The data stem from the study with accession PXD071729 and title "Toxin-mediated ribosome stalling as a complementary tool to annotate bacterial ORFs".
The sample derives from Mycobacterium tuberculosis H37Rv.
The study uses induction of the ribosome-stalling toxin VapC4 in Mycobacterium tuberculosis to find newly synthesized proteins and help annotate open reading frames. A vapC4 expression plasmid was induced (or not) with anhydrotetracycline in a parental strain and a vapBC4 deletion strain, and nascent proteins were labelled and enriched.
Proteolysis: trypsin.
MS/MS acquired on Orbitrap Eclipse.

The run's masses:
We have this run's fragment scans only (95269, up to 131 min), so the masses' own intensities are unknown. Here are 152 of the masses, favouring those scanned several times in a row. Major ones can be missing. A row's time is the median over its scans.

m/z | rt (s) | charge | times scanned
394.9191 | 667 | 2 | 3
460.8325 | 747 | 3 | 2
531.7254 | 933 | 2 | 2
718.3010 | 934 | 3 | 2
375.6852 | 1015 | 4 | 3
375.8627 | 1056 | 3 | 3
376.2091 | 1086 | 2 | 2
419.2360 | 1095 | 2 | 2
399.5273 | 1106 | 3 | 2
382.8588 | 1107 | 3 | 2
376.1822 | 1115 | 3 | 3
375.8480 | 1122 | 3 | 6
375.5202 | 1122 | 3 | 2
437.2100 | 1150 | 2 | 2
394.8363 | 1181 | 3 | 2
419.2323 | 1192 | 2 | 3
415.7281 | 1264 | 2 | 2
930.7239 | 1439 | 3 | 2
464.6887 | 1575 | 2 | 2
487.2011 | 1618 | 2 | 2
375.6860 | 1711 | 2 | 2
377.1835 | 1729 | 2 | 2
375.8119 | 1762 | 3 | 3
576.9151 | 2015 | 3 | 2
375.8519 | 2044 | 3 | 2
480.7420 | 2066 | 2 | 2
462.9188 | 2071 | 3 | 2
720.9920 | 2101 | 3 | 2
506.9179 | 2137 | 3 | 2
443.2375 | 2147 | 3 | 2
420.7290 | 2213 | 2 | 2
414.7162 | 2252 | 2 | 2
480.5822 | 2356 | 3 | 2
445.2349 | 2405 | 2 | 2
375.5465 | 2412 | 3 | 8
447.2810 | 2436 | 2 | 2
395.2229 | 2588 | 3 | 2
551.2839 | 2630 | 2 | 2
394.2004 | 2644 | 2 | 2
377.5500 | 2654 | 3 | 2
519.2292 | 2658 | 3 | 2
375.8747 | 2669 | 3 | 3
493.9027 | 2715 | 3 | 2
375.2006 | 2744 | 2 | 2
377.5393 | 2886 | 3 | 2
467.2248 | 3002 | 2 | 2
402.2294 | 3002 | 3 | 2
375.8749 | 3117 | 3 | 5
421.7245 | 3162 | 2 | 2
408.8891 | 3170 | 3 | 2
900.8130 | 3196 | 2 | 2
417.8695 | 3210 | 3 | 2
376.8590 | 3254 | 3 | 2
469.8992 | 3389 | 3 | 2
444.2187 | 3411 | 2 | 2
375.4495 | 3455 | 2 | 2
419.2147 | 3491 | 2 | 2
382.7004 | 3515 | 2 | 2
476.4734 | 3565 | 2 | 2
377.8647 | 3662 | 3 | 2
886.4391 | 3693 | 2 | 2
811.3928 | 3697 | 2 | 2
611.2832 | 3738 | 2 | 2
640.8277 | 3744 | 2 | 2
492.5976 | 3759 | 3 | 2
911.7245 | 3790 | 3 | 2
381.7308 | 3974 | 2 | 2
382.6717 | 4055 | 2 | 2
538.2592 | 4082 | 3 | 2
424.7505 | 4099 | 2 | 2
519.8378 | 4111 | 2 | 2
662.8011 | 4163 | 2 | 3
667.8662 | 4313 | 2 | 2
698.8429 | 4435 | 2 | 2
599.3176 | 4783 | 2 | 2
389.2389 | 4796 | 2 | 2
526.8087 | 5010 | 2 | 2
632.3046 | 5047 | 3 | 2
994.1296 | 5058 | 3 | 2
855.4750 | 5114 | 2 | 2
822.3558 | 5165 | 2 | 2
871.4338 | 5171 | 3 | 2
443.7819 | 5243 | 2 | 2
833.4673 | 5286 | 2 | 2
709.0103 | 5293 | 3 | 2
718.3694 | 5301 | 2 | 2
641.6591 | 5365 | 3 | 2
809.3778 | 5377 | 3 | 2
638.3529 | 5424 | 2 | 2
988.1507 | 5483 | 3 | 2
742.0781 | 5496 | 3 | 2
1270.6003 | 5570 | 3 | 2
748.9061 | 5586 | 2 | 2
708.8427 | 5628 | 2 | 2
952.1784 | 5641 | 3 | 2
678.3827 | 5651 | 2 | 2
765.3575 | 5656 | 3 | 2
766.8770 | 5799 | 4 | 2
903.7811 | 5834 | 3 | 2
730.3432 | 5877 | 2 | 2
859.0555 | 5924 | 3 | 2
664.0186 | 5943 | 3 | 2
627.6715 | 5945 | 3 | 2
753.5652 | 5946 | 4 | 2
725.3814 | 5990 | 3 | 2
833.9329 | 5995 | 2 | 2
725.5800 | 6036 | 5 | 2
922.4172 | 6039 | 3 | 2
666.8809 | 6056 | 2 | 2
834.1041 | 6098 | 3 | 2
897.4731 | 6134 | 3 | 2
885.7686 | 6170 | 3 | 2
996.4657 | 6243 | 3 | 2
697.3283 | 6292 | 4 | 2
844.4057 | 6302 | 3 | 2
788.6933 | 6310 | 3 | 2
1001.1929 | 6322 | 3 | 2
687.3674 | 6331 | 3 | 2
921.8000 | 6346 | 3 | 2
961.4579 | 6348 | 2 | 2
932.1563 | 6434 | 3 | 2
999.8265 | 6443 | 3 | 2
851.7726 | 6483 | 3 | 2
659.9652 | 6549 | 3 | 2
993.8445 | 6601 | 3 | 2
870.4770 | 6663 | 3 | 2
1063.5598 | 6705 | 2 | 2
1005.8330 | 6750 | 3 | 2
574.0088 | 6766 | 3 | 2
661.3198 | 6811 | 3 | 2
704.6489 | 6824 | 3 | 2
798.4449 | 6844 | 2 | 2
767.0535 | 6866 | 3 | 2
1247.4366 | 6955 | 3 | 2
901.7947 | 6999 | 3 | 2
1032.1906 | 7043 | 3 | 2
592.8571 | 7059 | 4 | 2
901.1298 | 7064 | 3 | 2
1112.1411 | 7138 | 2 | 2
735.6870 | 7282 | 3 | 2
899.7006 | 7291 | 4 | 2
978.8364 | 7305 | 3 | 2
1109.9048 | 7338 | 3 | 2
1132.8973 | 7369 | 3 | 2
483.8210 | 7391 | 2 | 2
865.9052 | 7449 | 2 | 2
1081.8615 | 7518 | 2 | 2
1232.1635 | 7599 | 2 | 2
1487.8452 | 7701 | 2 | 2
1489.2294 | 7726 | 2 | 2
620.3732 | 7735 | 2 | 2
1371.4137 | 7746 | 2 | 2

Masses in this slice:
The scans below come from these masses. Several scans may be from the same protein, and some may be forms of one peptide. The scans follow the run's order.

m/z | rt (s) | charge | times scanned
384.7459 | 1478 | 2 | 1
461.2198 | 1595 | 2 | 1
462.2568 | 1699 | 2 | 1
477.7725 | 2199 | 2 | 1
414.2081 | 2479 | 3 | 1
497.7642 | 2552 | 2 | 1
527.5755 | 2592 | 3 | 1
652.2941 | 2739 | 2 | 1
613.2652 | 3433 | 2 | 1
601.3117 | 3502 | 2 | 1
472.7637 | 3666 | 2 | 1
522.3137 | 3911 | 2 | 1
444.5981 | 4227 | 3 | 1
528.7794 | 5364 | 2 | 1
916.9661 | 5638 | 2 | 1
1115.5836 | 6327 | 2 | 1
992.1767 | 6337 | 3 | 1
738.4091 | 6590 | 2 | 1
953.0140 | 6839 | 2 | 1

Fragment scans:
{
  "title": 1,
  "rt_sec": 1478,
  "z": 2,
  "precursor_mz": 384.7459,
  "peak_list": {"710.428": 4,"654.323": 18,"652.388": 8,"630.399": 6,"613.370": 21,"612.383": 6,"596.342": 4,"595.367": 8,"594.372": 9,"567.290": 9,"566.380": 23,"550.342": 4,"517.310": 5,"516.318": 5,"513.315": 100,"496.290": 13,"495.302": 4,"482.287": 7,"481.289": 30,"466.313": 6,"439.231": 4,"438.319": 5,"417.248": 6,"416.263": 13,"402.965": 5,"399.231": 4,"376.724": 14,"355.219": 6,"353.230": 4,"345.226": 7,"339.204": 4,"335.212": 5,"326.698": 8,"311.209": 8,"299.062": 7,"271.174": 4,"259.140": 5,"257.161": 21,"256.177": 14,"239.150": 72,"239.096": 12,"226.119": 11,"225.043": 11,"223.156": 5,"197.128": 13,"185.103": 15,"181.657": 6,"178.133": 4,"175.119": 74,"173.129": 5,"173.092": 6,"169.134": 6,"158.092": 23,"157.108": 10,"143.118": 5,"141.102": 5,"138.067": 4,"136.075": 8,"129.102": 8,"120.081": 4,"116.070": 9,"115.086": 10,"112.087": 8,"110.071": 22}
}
Ion assignments:
175.12	y1
345.23	y3
416.26	y4
513.32	y5
257.16	y5++
335.21	y6++
256.18	b2
353.23	b3
481.29	b5
594.37	b6
157.11	y1-H2O
158.09	y1-NH3
271.17	y2-NH3
399.23	y4-NH3
496.29	y5-NH3
652.39	y6-NH3
326.70	y6-NH3++
239.15	b2-NH3
566.38	a6
226.12	int(PAG)
339.20	int(PAGL)
112.09	Imm-R-NH3
Top candidate: VRPAGLR (prob. 99%)
From: Uncharacterized protein Rv3766 (Rv3766, O69731)

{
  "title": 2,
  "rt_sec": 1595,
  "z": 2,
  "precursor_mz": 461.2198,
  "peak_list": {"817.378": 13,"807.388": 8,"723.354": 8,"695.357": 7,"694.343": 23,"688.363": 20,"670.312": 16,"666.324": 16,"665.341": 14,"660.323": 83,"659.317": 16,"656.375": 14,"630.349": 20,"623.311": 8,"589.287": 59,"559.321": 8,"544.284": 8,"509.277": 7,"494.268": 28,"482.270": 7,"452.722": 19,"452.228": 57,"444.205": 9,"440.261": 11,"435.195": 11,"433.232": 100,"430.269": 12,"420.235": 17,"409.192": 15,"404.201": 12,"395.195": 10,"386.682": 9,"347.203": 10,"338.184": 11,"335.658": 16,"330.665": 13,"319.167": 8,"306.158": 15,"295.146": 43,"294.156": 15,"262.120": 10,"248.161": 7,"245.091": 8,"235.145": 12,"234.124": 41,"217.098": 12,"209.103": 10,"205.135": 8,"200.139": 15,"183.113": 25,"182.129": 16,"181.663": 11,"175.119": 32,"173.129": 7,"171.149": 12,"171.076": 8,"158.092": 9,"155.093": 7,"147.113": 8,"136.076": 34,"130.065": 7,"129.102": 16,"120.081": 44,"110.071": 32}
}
Ion assignments:
175.12	y1
338.18	y2
452.23	y3
589.29	y4
295.15	y4++
660.32	y5
330.67	y5++
807.39	y6
404.20	y6++
262.12	b2
158.09	y1-NH3
245.09	b2-NH3
234.12	a2
209.10	int(AH)
110.07	Imm-H
120.08	Imm-F
136.08	Imm-Y
Top candidate: NFAHNYR (prob. 99%)
From: Uncharacterized protein Rv3766 (Rv3766, O69731)

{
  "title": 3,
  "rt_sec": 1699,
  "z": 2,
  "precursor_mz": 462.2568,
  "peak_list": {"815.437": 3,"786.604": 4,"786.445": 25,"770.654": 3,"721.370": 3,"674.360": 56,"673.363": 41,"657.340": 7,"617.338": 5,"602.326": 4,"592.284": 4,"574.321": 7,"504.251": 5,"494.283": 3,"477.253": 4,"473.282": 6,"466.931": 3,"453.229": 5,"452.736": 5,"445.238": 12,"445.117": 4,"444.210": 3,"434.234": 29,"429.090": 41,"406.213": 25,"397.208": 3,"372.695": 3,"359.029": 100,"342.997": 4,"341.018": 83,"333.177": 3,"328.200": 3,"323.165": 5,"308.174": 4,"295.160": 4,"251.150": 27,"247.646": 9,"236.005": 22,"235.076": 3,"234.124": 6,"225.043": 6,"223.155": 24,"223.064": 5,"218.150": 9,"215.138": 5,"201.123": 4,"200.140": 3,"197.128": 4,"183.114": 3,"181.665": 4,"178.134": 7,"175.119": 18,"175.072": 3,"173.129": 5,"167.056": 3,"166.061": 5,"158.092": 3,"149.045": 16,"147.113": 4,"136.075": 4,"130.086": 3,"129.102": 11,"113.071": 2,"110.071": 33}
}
Ion assignments:
175.12	y1
473.28	y4
602.33	y5
673.36	y6
786.45	y7
251.15	b2
158.09	y1-NH3
328.20	y3-NH3
223.16	a2
110.07	Imm-H
Top candidate: HLAEQGLR (prob. 99%)
From: Probable cation-transporting ATPase I (ctpI, P9WPS5)

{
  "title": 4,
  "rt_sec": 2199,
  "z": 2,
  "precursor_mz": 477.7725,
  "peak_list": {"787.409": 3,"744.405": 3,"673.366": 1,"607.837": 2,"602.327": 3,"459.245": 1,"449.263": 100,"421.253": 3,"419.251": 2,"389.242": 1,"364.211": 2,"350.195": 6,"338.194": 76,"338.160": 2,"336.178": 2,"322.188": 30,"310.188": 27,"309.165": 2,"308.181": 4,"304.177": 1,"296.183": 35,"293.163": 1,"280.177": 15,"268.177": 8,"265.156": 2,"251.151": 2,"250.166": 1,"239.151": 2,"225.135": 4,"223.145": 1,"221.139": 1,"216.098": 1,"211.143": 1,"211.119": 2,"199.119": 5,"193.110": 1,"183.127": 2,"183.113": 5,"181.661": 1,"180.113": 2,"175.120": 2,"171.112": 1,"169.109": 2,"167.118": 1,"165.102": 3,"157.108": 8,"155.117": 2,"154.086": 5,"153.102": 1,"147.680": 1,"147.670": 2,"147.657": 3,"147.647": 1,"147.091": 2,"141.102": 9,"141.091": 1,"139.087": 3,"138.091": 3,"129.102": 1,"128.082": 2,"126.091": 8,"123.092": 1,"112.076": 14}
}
Ion assignments:
175.12	y1
602.33	y5
673.37	y6
744.41	y7
211.14	b2
157.11	y1-H2O
Top candidate: LPAAPQTTR (prob. 90%)
From: Probable cation-transporting ATPase I (ctpI, P9WPS5)

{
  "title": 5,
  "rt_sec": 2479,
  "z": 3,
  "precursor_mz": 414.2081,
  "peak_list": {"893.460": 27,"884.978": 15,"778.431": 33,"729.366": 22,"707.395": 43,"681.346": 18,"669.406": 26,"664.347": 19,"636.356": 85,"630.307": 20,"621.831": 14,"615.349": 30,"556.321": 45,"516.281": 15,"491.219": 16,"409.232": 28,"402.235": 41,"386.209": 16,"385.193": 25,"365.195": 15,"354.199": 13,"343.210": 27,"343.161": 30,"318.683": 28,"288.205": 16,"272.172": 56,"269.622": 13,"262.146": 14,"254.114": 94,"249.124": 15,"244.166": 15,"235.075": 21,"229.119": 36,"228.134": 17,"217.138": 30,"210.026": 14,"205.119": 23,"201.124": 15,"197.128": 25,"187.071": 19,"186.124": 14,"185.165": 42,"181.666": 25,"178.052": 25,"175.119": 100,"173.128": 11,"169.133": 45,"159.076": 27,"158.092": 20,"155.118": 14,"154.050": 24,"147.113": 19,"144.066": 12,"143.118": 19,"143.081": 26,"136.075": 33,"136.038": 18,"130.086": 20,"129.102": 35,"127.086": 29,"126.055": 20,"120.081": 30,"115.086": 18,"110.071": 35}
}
Ion assignments:
175.12	y1
272.17	y2
409.23	y3
205.12	y3++
636.36	y6
318.68	y6++
707.40	y7
354.20	y7++
778.43	y8
893.46	y9
235.08	b2
158.09	y1-NH3
228.13	int(GGL)
365.20	int(GGLH)
110.07	Imm-H
Top candidate: SM(+15.99)IDAAGGLHPR (prob. 99%)
From: Uncharacterized protein Rv3766 (Rv3766, O69731)

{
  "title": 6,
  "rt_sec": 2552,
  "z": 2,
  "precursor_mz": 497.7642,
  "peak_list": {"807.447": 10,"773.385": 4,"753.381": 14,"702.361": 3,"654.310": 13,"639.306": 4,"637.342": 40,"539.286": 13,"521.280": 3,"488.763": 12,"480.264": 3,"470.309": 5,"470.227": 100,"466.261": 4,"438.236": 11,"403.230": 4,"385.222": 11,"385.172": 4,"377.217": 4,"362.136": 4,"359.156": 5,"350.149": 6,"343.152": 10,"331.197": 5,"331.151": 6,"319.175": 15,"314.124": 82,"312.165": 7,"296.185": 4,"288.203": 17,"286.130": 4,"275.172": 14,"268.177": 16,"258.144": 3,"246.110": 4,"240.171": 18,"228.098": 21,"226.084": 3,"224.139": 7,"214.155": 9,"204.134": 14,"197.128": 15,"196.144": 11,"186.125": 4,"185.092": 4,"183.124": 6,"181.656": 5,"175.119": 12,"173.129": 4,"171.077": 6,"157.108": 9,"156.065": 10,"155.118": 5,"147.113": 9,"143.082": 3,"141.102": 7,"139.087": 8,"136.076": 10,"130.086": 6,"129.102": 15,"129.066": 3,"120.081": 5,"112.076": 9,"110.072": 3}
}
Ion assignments:
147.11	y1
204.13	y2
275.17	y3
438.24	y4
539.29	y5
654.31	y6
753.38	y7
129.10	y1-H2O
130.09	y1-NH3
186.13	y2-H2O
258.14	y3-NH3
224.14	b2-H2O
773.39	b7-H2O
214.16	a2
488.76	parent-H2O++
136.08	Imm-Y
Top candidate: QLVDTYAGK (prob. 99%)
From: Amino-acid acetyltransferase (argA, O33289)
Probable co-eluting peptide: STGLPHDLR/2 at m/z 498.27, with y1 175.12, b3 246.11, y2 288.20, y3 403.23, y5 637.34, y7 807.45

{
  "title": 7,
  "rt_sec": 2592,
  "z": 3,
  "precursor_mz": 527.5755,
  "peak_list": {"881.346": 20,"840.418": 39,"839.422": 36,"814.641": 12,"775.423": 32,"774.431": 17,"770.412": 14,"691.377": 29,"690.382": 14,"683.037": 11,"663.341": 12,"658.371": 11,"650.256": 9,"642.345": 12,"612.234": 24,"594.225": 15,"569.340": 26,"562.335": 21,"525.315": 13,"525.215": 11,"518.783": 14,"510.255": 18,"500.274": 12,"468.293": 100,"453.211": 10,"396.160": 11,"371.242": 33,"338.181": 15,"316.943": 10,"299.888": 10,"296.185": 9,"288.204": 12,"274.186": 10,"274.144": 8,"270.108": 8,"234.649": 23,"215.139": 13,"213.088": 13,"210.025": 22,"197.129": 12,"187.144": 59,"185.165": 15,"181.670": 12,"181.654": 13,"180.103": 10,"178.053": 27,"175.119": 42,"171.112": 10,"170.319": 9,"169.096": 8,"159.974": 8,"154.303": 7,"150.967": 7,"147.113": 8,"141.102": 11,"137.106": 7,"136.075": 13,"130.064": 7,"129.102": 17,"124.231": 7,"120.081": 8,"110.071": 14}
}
Ion assignments:
175.12	y1
274.19	y2
371.24	y3
468.29	y4
234.65	y4++
569.34	y5
396.16	b4
525.22	b5
612.23	b6
881.35	b9
594.23	b6-H2O
270.11	int(PDG)
110.07	Imm-H
Top candidate: GSHNESPDGMTPPVR (prob. 99%)
From: Probable cation-transporting ATPase I (ctpI, P9WPS5)

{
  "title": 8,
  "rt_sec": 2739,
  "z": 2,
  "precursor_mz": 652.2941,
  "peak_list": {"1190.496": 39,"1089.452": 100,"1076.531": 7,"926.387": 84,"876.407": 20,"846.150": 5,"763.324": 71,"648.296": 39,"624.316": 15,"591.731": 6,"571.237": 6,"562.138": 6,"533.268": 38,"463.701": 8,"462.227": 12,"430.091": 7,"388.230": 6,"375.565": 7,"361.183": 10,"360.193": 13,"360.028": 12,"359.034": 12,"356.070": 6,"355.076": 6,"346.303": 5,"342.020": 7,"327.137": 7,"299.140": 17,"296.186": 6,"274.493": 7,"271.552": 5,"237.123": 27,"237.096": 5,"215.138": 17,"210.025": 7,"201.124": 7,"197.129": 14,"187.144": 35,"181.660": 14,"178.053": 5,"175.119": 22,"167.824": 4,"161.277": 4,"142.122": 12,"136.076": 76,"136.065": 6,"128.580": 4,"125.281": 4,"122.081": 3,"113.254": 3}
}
Ion assignments:
175.12	y1
361.18	y3
462.23	y4
533.27	y5
648.30	y6
763.32	y7
926.39	y8
463.70	y8++
1089.45	y9
1190.50	y10
215.14	b2
197.13	b2-H2O
360.19	b3-H2O
187.14	a2
299.14	int(YY-CO)
327.14	int(YY)
136.08	Imm-Y
Top candidate: ITYYDDATGER (prob. 99%)
From: TIGR03089 family protein (Rv3268, P96873)

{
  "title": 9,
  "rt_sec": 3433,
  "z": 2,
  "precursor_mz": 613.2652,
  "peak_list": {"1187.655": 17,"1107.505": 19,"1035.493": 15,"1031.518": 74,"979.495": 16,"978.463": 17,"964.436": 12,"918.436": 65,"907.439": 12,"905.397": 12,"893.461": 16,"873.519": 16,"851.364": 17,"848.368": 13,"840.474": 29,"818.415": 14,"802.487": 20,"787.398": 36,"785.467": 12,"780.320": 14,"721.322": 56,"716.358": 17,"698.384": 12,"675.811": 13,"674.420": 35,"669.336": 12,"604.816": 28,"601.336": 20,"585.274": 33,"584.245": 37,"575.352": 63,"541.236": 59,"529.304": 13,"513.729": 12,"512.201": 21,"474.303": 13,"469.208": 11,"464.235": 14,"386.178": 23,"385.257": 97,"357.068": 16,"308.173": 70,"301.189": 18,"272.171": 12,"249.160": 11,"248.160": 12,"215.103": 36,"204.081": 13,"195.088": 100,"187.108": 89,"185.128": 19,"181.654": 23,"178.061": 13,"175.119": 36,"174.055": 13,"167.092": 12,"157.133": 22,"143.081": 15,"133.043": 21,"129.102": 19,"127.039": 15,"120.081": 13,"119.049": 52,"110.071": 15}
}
Ion assignments: no ion series assigned
Top candidate: unassigned
Some peaks fit a peptide that may have been co-isolated: GHLMADTDPLR/2 at m/z 613.30, with y1 175.12, b2 195.09, b3 308.17, y3 385.26, y6 716.36, y7 787.40, y8 918.44, y9 1031.52

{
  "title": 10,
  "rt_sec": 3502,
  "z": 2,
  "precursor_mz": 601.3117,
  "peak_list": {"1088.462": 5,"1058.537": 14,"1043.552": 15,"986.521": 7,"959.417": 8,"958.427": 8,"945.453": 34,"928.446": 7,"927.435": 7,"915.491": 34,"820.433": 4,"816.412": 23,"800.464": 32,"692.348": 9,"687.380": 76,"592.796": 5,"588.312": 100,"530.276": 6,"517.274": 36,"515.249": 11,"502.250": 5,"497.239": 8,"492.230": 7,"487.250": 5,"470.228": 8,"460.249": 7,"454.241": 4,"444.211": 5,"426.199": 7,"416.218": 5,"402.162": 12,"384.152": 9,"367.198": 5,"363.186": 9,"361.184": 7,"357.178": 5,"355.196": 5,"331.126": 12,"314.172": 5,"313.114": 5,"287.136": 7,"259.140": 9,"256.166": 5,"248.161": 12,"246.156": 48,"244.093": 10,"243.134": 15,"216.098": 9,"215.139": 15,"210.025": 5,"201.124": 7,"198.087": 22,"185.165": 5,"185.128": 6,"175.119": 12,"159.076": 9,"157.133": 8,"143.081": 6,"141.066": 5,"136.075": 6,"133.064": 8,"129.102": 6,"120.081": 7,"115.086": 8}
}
Ion assignments:
175.12	y1
246.16	y2
361.18	y3
460.25	y4
517.27	y5
588.31	y6
687.38	y7
800.46	y8
915.49	y9
986.52	y10
1043.55	y11
159.08	b2
216.10	b3
287.14	b4
402.16	b5
515.25	b6
141.07	b2-H2O
198.09	b3-H2O
384.15	b5-H2O
497.24	b6-H2O
259.14	a4
487.25	a6
592.80	parent-NH3++
244.09	int(GAD)
331.13	int(SGAD)
357.18	int(GADL)
Top candidate: ASGADLVAGVDAR (prob. 99%)
From: Adenine phosphoribosyltransferase (apt, P9WQ07)

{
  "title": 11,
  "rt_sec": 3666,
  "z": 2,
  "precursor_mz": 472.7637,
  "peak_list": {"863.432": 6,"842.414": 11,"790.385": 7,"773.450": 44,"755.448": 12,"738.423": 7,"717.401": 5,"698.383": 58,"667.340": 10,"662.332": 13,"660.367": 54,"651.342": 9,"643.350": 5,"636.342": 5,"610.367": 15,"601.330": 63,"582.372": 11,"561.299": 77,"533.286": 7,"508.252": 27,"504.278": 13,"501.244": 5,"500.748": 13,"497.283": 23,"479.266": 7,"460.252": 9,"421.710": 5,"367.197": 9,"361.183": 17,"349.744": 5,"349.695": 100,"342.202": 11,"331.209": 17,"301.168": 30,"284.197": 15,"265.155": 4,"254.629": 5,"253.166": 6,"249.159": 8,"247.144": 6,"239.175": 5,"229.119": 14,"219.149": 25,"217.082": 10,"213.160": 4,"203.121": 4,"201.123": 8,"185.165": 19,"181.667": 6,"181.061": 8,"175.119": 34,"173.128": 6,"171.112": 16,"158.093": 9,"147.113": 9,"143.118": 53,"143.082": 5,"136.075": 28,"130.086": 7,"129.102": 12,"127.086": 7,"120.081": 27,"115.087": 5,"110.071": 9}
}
Ion assignments:
175.12	y1
504.28	y4
601.33	y5
301.17	y5++
698.38	y6
349.70	y6++
247.14	b2
158.09	y1-NH3
219.15	a2
120.08	Imm-F
Top candidate: FVPPSIER (prob. 98%)
From: Methanethiol S-methyltransferase (mddA, O05883)

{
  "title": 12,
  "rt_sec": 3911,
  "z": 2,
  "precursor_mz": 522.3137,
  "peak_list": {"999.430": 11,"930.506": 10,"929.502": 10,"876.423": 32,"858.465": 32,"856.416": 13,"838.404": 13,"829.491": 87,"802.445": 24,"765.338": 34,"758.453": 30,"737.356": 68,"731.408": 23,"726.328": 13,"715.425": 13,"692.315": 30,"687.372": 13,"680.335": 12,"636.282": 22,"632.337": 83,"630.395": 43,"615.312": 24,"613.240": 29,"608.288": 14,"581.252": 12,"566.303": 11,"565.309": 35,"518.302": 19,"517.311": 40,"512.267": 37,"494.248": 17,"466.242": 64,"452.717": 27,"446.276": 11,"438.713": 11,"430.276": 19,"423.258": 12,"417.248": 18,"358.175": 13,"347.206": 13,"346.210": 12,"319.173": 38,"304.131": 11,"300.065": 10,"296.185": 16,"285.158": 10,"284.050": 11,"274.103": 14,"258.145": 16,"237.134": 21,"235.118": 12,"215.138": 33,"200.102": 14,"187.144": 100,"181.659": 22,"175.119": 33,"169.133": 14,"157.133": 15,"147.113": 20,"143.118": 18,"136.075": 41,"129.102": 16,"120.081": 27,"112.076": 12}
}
Ion assignments:
175.12	y1
347.21	y3
446.28	y4
517.31	y5
630.40	y6
758.45	y7
829.49	y8
215.14	b2
187.14	a2
Top candidate: TLAQLAVATR (prob. 99%)
From: Probable cation-transporting ATPase I (ctpI, P9WPS5)
Probable co-eluting peptide: VHSEC(+57.02)LTGDVFGSR/3 at m/z 521.91, with b2 237.13, y3 319.17, y4 466.24, y5 565.31, b5 613.24, y6 680.34, b6 726.33, y7 737.36, y8 838.40

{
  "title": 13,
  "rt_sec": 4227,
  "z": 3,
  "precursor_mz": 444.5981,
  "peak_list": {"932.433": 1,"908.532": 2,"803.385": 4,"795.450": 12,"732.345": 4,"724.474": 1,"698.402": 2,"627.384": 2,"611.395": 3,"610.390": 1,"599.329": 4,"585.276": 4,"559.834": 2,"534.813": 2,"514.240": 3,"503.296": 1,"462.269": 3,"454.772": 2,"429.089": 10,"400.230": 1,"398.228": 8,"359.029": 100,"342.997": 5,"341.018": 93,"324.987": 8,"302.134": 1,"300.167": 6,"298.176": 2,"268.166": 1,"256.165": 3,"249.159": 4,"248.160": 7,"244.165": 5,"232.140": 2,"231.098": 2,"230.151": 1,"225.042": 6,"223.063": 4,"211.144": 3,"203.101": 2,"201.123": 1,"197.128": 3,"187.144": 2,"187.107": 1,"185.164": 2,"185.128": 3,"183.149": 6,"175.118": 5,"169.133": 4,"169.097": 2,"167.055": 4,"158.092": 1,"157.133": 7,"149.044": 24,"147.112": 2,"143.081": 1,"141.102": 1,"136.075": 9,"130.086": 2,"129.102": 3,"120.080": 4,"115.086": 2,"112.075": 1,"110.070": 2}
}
Ion assignments:
175.12	y1
462.27	y4
599.33	y5
300.17	y5++
698.40	y6
795.45	y7
398.23	y7++
908.53	y8
454.77	y8++
503.30	y9++
143.08	b2
256.17	b3
158.09	y1-NH3
115.09	a2
110.07	Imm-H
Top candidate: AALAPLPVHSLSR (prob. 90%)
From: Adenine phosphoribosyltransferase (apt, P9WQ07)
Probable co-eluting peptide: ALLTEAFASHDR/3 at m/z 444.23, with b2 185.13, y4 514.24, y5 585.28, y6 732.35, y7 803.39

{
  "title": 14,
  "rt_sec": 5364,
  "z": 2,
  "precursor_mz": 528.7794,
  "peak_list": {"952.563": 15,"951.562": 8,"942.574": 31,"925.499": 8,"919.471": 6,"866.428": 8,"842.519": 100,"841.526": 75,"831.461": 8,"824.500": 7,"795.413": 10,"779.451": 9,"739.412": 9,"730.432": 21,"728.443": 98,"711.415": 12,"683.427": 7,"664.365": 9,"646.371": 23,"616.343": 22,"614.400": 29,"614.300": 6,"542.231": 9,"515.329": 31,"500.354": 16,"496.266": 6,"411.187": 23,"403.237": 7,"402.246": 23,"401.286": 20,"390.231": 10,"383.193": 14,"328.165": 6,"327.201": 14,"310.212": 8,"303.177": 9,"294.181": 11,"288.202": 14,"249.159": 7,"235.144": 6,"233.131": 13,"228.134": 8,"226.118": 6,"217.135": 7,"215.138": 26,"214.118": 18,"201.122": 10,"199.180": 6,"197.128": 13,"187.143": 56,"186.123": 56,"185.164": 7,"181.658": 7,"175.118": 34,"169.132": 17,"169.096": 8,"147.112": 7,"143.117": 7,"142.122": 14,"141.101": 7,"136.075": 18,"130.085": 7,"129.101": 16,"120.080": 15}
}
Ion assignments:
175.12	y1
303.18	y3
402.25	y4
515.33	y5
646.37	y6
411.19	b4
542.23	b5
383.19	a4
Top candidate: (-17.03)-QADLMIVAGR (prob. 90%)
From: NADH-quinone oxidoreductase subunit B (nuoB, P9WJH1)
Probable co-eluting peptide: LTINNVLLR/2 at m/z 528.33, with b2 215.14, y2 288.20, y3 401.29, y4 500.35, y5 614.40, y6 728.44, y7 841.53, y8 942.57

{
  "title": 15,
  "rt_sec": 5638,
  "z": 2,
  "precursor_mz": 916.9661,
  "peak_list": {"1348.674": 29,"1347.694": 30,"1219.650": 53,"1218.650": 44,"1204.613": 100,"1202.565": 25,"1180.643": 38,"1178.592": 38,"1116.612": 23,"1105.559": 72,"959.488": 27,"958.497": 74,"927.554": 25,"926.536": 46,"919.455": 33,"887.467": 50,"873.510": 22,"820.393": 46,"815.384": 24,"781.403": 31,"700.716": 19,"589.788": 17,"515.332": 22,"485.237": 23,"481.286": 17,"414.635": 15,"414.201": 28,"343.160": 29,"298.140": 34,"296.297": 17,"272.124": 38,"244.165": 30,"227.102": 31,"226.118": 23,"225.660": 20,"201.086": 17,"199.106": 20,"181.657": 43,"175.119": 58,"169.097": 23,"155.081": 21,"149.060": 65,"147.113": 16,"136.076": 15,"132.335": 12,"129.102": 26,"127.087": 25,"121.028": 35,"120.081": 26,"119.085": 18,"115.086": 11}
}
Ion assignments:
175.12	y1
515.33	y4
887.47	y7
958.50	y8
1105.56	y9
1218.65	y10
1347.69	y11
201.09	b2
272.12	b3
343.16	b4
414.20	b5
485.24	b6
1202.57	b12
120.08	Imm-F
1219.65	y10 13C
Top candidate: AEAAAAELFAEQDQLVR as its M+1 isotope (prob. 99%)
From: Probable cation-transporting ATPase I (ctpI, P9WPS5)

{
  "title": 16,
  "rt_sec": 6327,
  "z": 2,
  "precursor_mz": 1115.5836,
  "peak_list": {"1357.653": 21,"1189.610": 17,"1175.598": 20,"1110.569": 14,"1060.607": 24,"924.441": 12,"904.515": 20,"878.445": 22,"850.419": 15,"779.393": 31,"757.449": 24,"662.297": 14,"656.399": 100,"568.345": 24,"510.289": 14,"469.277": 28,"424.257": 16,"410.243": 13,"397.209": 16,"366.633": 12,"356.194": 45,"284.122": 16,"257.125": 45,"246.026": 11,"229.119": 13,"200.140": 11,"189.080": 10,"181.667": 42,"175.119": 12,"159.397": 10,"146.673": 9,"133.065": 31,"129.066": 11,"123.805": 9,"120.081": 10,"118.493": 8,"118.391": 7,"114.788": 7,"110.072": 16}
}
Ion assignments:
656.40	y6
757.45	y7
904.52	y8
1060.61	y10
129.07	b2
257.13	b3
356.19	b4
469.28	b5
568.35	b6
284.12	int(PGE)
397.21	int(PGEL)
120.08	Imm-F
Top candidate: GAQVLVGSEDVDGVFTPGELLK (prob. 90%)
From: Uncharacterized protein Rv2923c (Rv2923c, P9WL19)

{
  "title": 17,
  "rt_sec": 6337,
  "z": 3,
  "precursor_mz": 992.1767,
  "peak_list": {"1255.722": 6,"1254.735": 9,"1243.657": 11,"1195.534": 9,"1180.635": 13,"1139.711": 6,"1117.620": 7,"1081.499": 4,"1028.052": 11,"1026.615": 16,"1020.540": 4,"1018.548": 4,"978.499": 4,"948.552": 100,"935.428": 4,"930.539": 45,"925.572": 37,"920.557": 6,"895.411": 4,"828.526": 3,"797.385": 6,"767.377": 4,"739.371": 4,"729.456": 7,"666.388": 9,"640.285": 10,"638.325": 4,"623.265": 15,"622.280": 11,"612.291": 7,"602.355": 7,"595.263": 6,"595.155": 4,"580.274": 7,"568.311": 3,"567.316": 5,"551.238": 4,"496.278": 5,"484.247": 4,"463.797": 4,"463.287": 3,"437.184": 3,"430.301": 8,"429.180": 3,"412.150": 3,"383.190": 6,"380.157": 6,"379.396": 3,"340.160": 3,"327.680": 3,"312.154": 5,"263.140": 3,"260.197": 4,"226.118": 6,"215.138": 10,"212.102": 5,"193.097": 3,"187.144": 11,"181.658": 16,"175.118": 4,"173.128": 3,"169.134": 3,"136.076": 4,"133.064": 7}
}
Ion assignments:
260.20	y2
430.30	y4
729.46	y7
828.53	y8
925.57	y9
463.29	y9++
1026.62	y10
1139.71	y11
1254.74	y12
640.29	b7
380.16	b5-NH3
437.18	b6-NH3
622.28	b7-H2O
623.27	b7-NH3
612.29	a7
312.15	int(PVD)
340.16	int(PNGA)
383.19	int(PVDA)
496.28	int(PVDAI)
567.32	int(PVDAIA)
638.33	int(PQLGQN)
Top candidate: GPNGAGWPQLGQNEQGQDLTPVDAIAVIK as its M+1 isotope (prob. 90%)
From: Uncharacterized protein Rv3766 (Rv3766, O69731)

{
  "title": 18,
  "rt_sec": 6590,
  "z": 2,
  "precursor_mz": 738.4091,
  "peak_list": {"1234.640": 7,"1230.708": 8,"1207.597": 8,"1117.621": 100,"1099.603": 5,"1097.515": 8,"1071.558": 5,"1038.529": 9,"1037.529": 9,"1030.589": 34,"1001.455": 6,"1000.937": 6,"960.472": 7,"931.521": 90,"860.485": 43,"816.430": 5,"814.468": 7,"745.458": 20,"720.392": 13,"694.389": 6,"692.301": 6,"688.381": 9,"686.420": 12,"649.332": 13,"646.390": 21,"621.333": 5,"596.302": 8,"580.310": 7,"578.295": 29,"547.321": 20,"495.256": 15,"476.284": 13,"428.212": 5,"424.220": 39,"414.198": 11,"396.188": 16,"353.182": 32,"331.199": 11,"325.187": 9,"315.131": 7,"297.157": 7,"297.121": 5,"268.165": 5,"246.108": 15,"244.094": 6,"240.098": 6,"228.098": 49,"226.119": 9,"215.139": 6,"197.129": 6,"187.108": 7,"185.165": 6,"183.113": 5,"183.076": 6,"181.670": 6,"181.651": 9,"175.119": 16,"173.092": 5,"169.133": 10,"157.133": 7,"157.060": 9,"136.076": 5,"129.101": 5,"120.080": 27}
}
Ion assignments:
175.12	y1
476.28	y4
547.32	y5
646.39	y6
745.46	y7
860.49	y8
931.52	y9
1030.59	y10
1117.62	y11
1230.71	y12
246.11	b3
1099.60	y11-H2O
157.06	b2-H2O
228.10	b3-H2O
428.21	b5-H2O
187.11	int(SV)
197.13	int(LT-H2O)
215.14	int(LT)
Top candidate: SSAISVADVVASLTR (prob. 99%)
From: Adenine phosphoribosyltransferase (apt, P9WQ07)

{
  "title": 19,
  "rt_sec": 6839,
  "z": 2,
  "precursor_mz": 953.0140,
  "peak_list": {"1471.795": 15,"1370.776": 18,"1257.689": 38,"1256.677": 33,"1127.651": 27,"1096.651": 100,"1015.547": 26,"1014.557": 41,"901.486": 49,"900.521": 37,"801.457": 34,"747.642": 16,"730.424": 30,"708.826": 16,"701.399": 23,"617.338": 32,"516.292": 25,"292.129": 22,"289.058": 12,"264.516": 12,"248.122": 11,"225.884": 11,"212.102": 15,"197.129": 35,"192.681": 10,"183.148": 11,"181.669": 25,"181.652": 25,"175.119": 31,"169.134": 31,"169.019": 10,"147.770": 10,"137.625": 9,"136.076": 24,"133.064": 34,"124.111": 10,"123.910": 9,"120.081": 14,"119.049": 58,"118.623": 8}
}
Ion assignments:
175.12	y1
701.40	y7
901.49	y9
1014.56	y10
1127.65	y11
1256.68	y12
292.13	b3
136.08	Imm-Y
1257.69	y12 13C
Top candidate: AYGAATLEILAEGIEVAGR as its M+1 isotope (prob. 90%)
From: Adenine phosphoribosyltransferase (apt, P9WQ07)

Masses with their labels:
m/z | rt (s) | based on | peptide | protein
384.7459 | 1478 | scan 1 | VRPAGLR | Rv3766
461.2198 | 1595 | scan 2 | NFAHNYR | Rv3766
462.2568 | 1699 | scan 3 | HLAEQGLR | ctpI
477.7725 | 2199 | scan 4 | LPAAPQTTR | ctpI
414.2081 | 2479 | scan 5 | SM(+15.99)IDAAGGLHPR | Rv3766
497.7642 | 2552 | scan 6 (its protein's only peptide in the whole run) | QLVDTYAGK | argA (rests on one peptide)
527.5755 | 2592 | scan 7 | GSHNESPDGMTPPVR | ctpI
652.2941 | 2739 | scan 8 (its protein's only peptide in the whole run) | ITYYDDATGER | Rv3268 (rests on one peptide)
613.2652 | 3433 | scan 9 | unassigned | -
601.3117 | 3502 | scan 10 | ASGADLVAGVDAR | apt
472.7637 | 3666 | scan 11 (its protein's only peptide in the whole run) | FVPPSIER | mddA (rests on one peptide)
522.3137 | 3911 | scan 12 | TLAQLAVATR | ctpI
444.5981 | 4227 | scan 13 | AALAPLPVHSLSR | apt
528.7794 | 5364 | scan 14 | (-17.03)-QADLMIVAGR | nuoB
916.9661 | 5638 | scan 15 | AEAAAAELFAEQDQLVR as its M+1 isotope | ctpI
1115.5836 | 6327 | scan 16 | GAQVLVGSEDVDGVFTPGELLK | Rv2923c
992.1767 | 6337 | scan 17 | GPNGAGWPQLGQNEQGQDLTPVDAIAVIK as its M+1 isotope | Rv3766
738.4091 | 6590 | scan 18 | SSAISVADVVASLTR | apt
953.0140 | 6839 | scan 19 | AYGAATLEILAEGIEVAGR as its M+1 isotope | apt

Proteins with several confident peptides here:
- Scans 1, 2, 5 and 17: 4 peptides of Uncharacterized protein Rv3766 (Rv3766, O69731). These scans cover residues 38-44, 77-88, 141-147 and 237-265 of its 274 residues.
- Scans 3, 4, 7, 12 and 15: 5 peptides of Probable cation-transporting ATPase I (ctpI, P9WPS5). These scans cover residues 65-79, 204-212, 759-768, 816-832 and 1195-1202 of its 1632 residues.
- Scans 10, 13, 18 and 19: 4 peptides of Adenine phosphoribosyltransferase (apt, P9WQ07). These scans cover residues 37-51, 87-99, 136-154 and 199-211 of its 212 residues.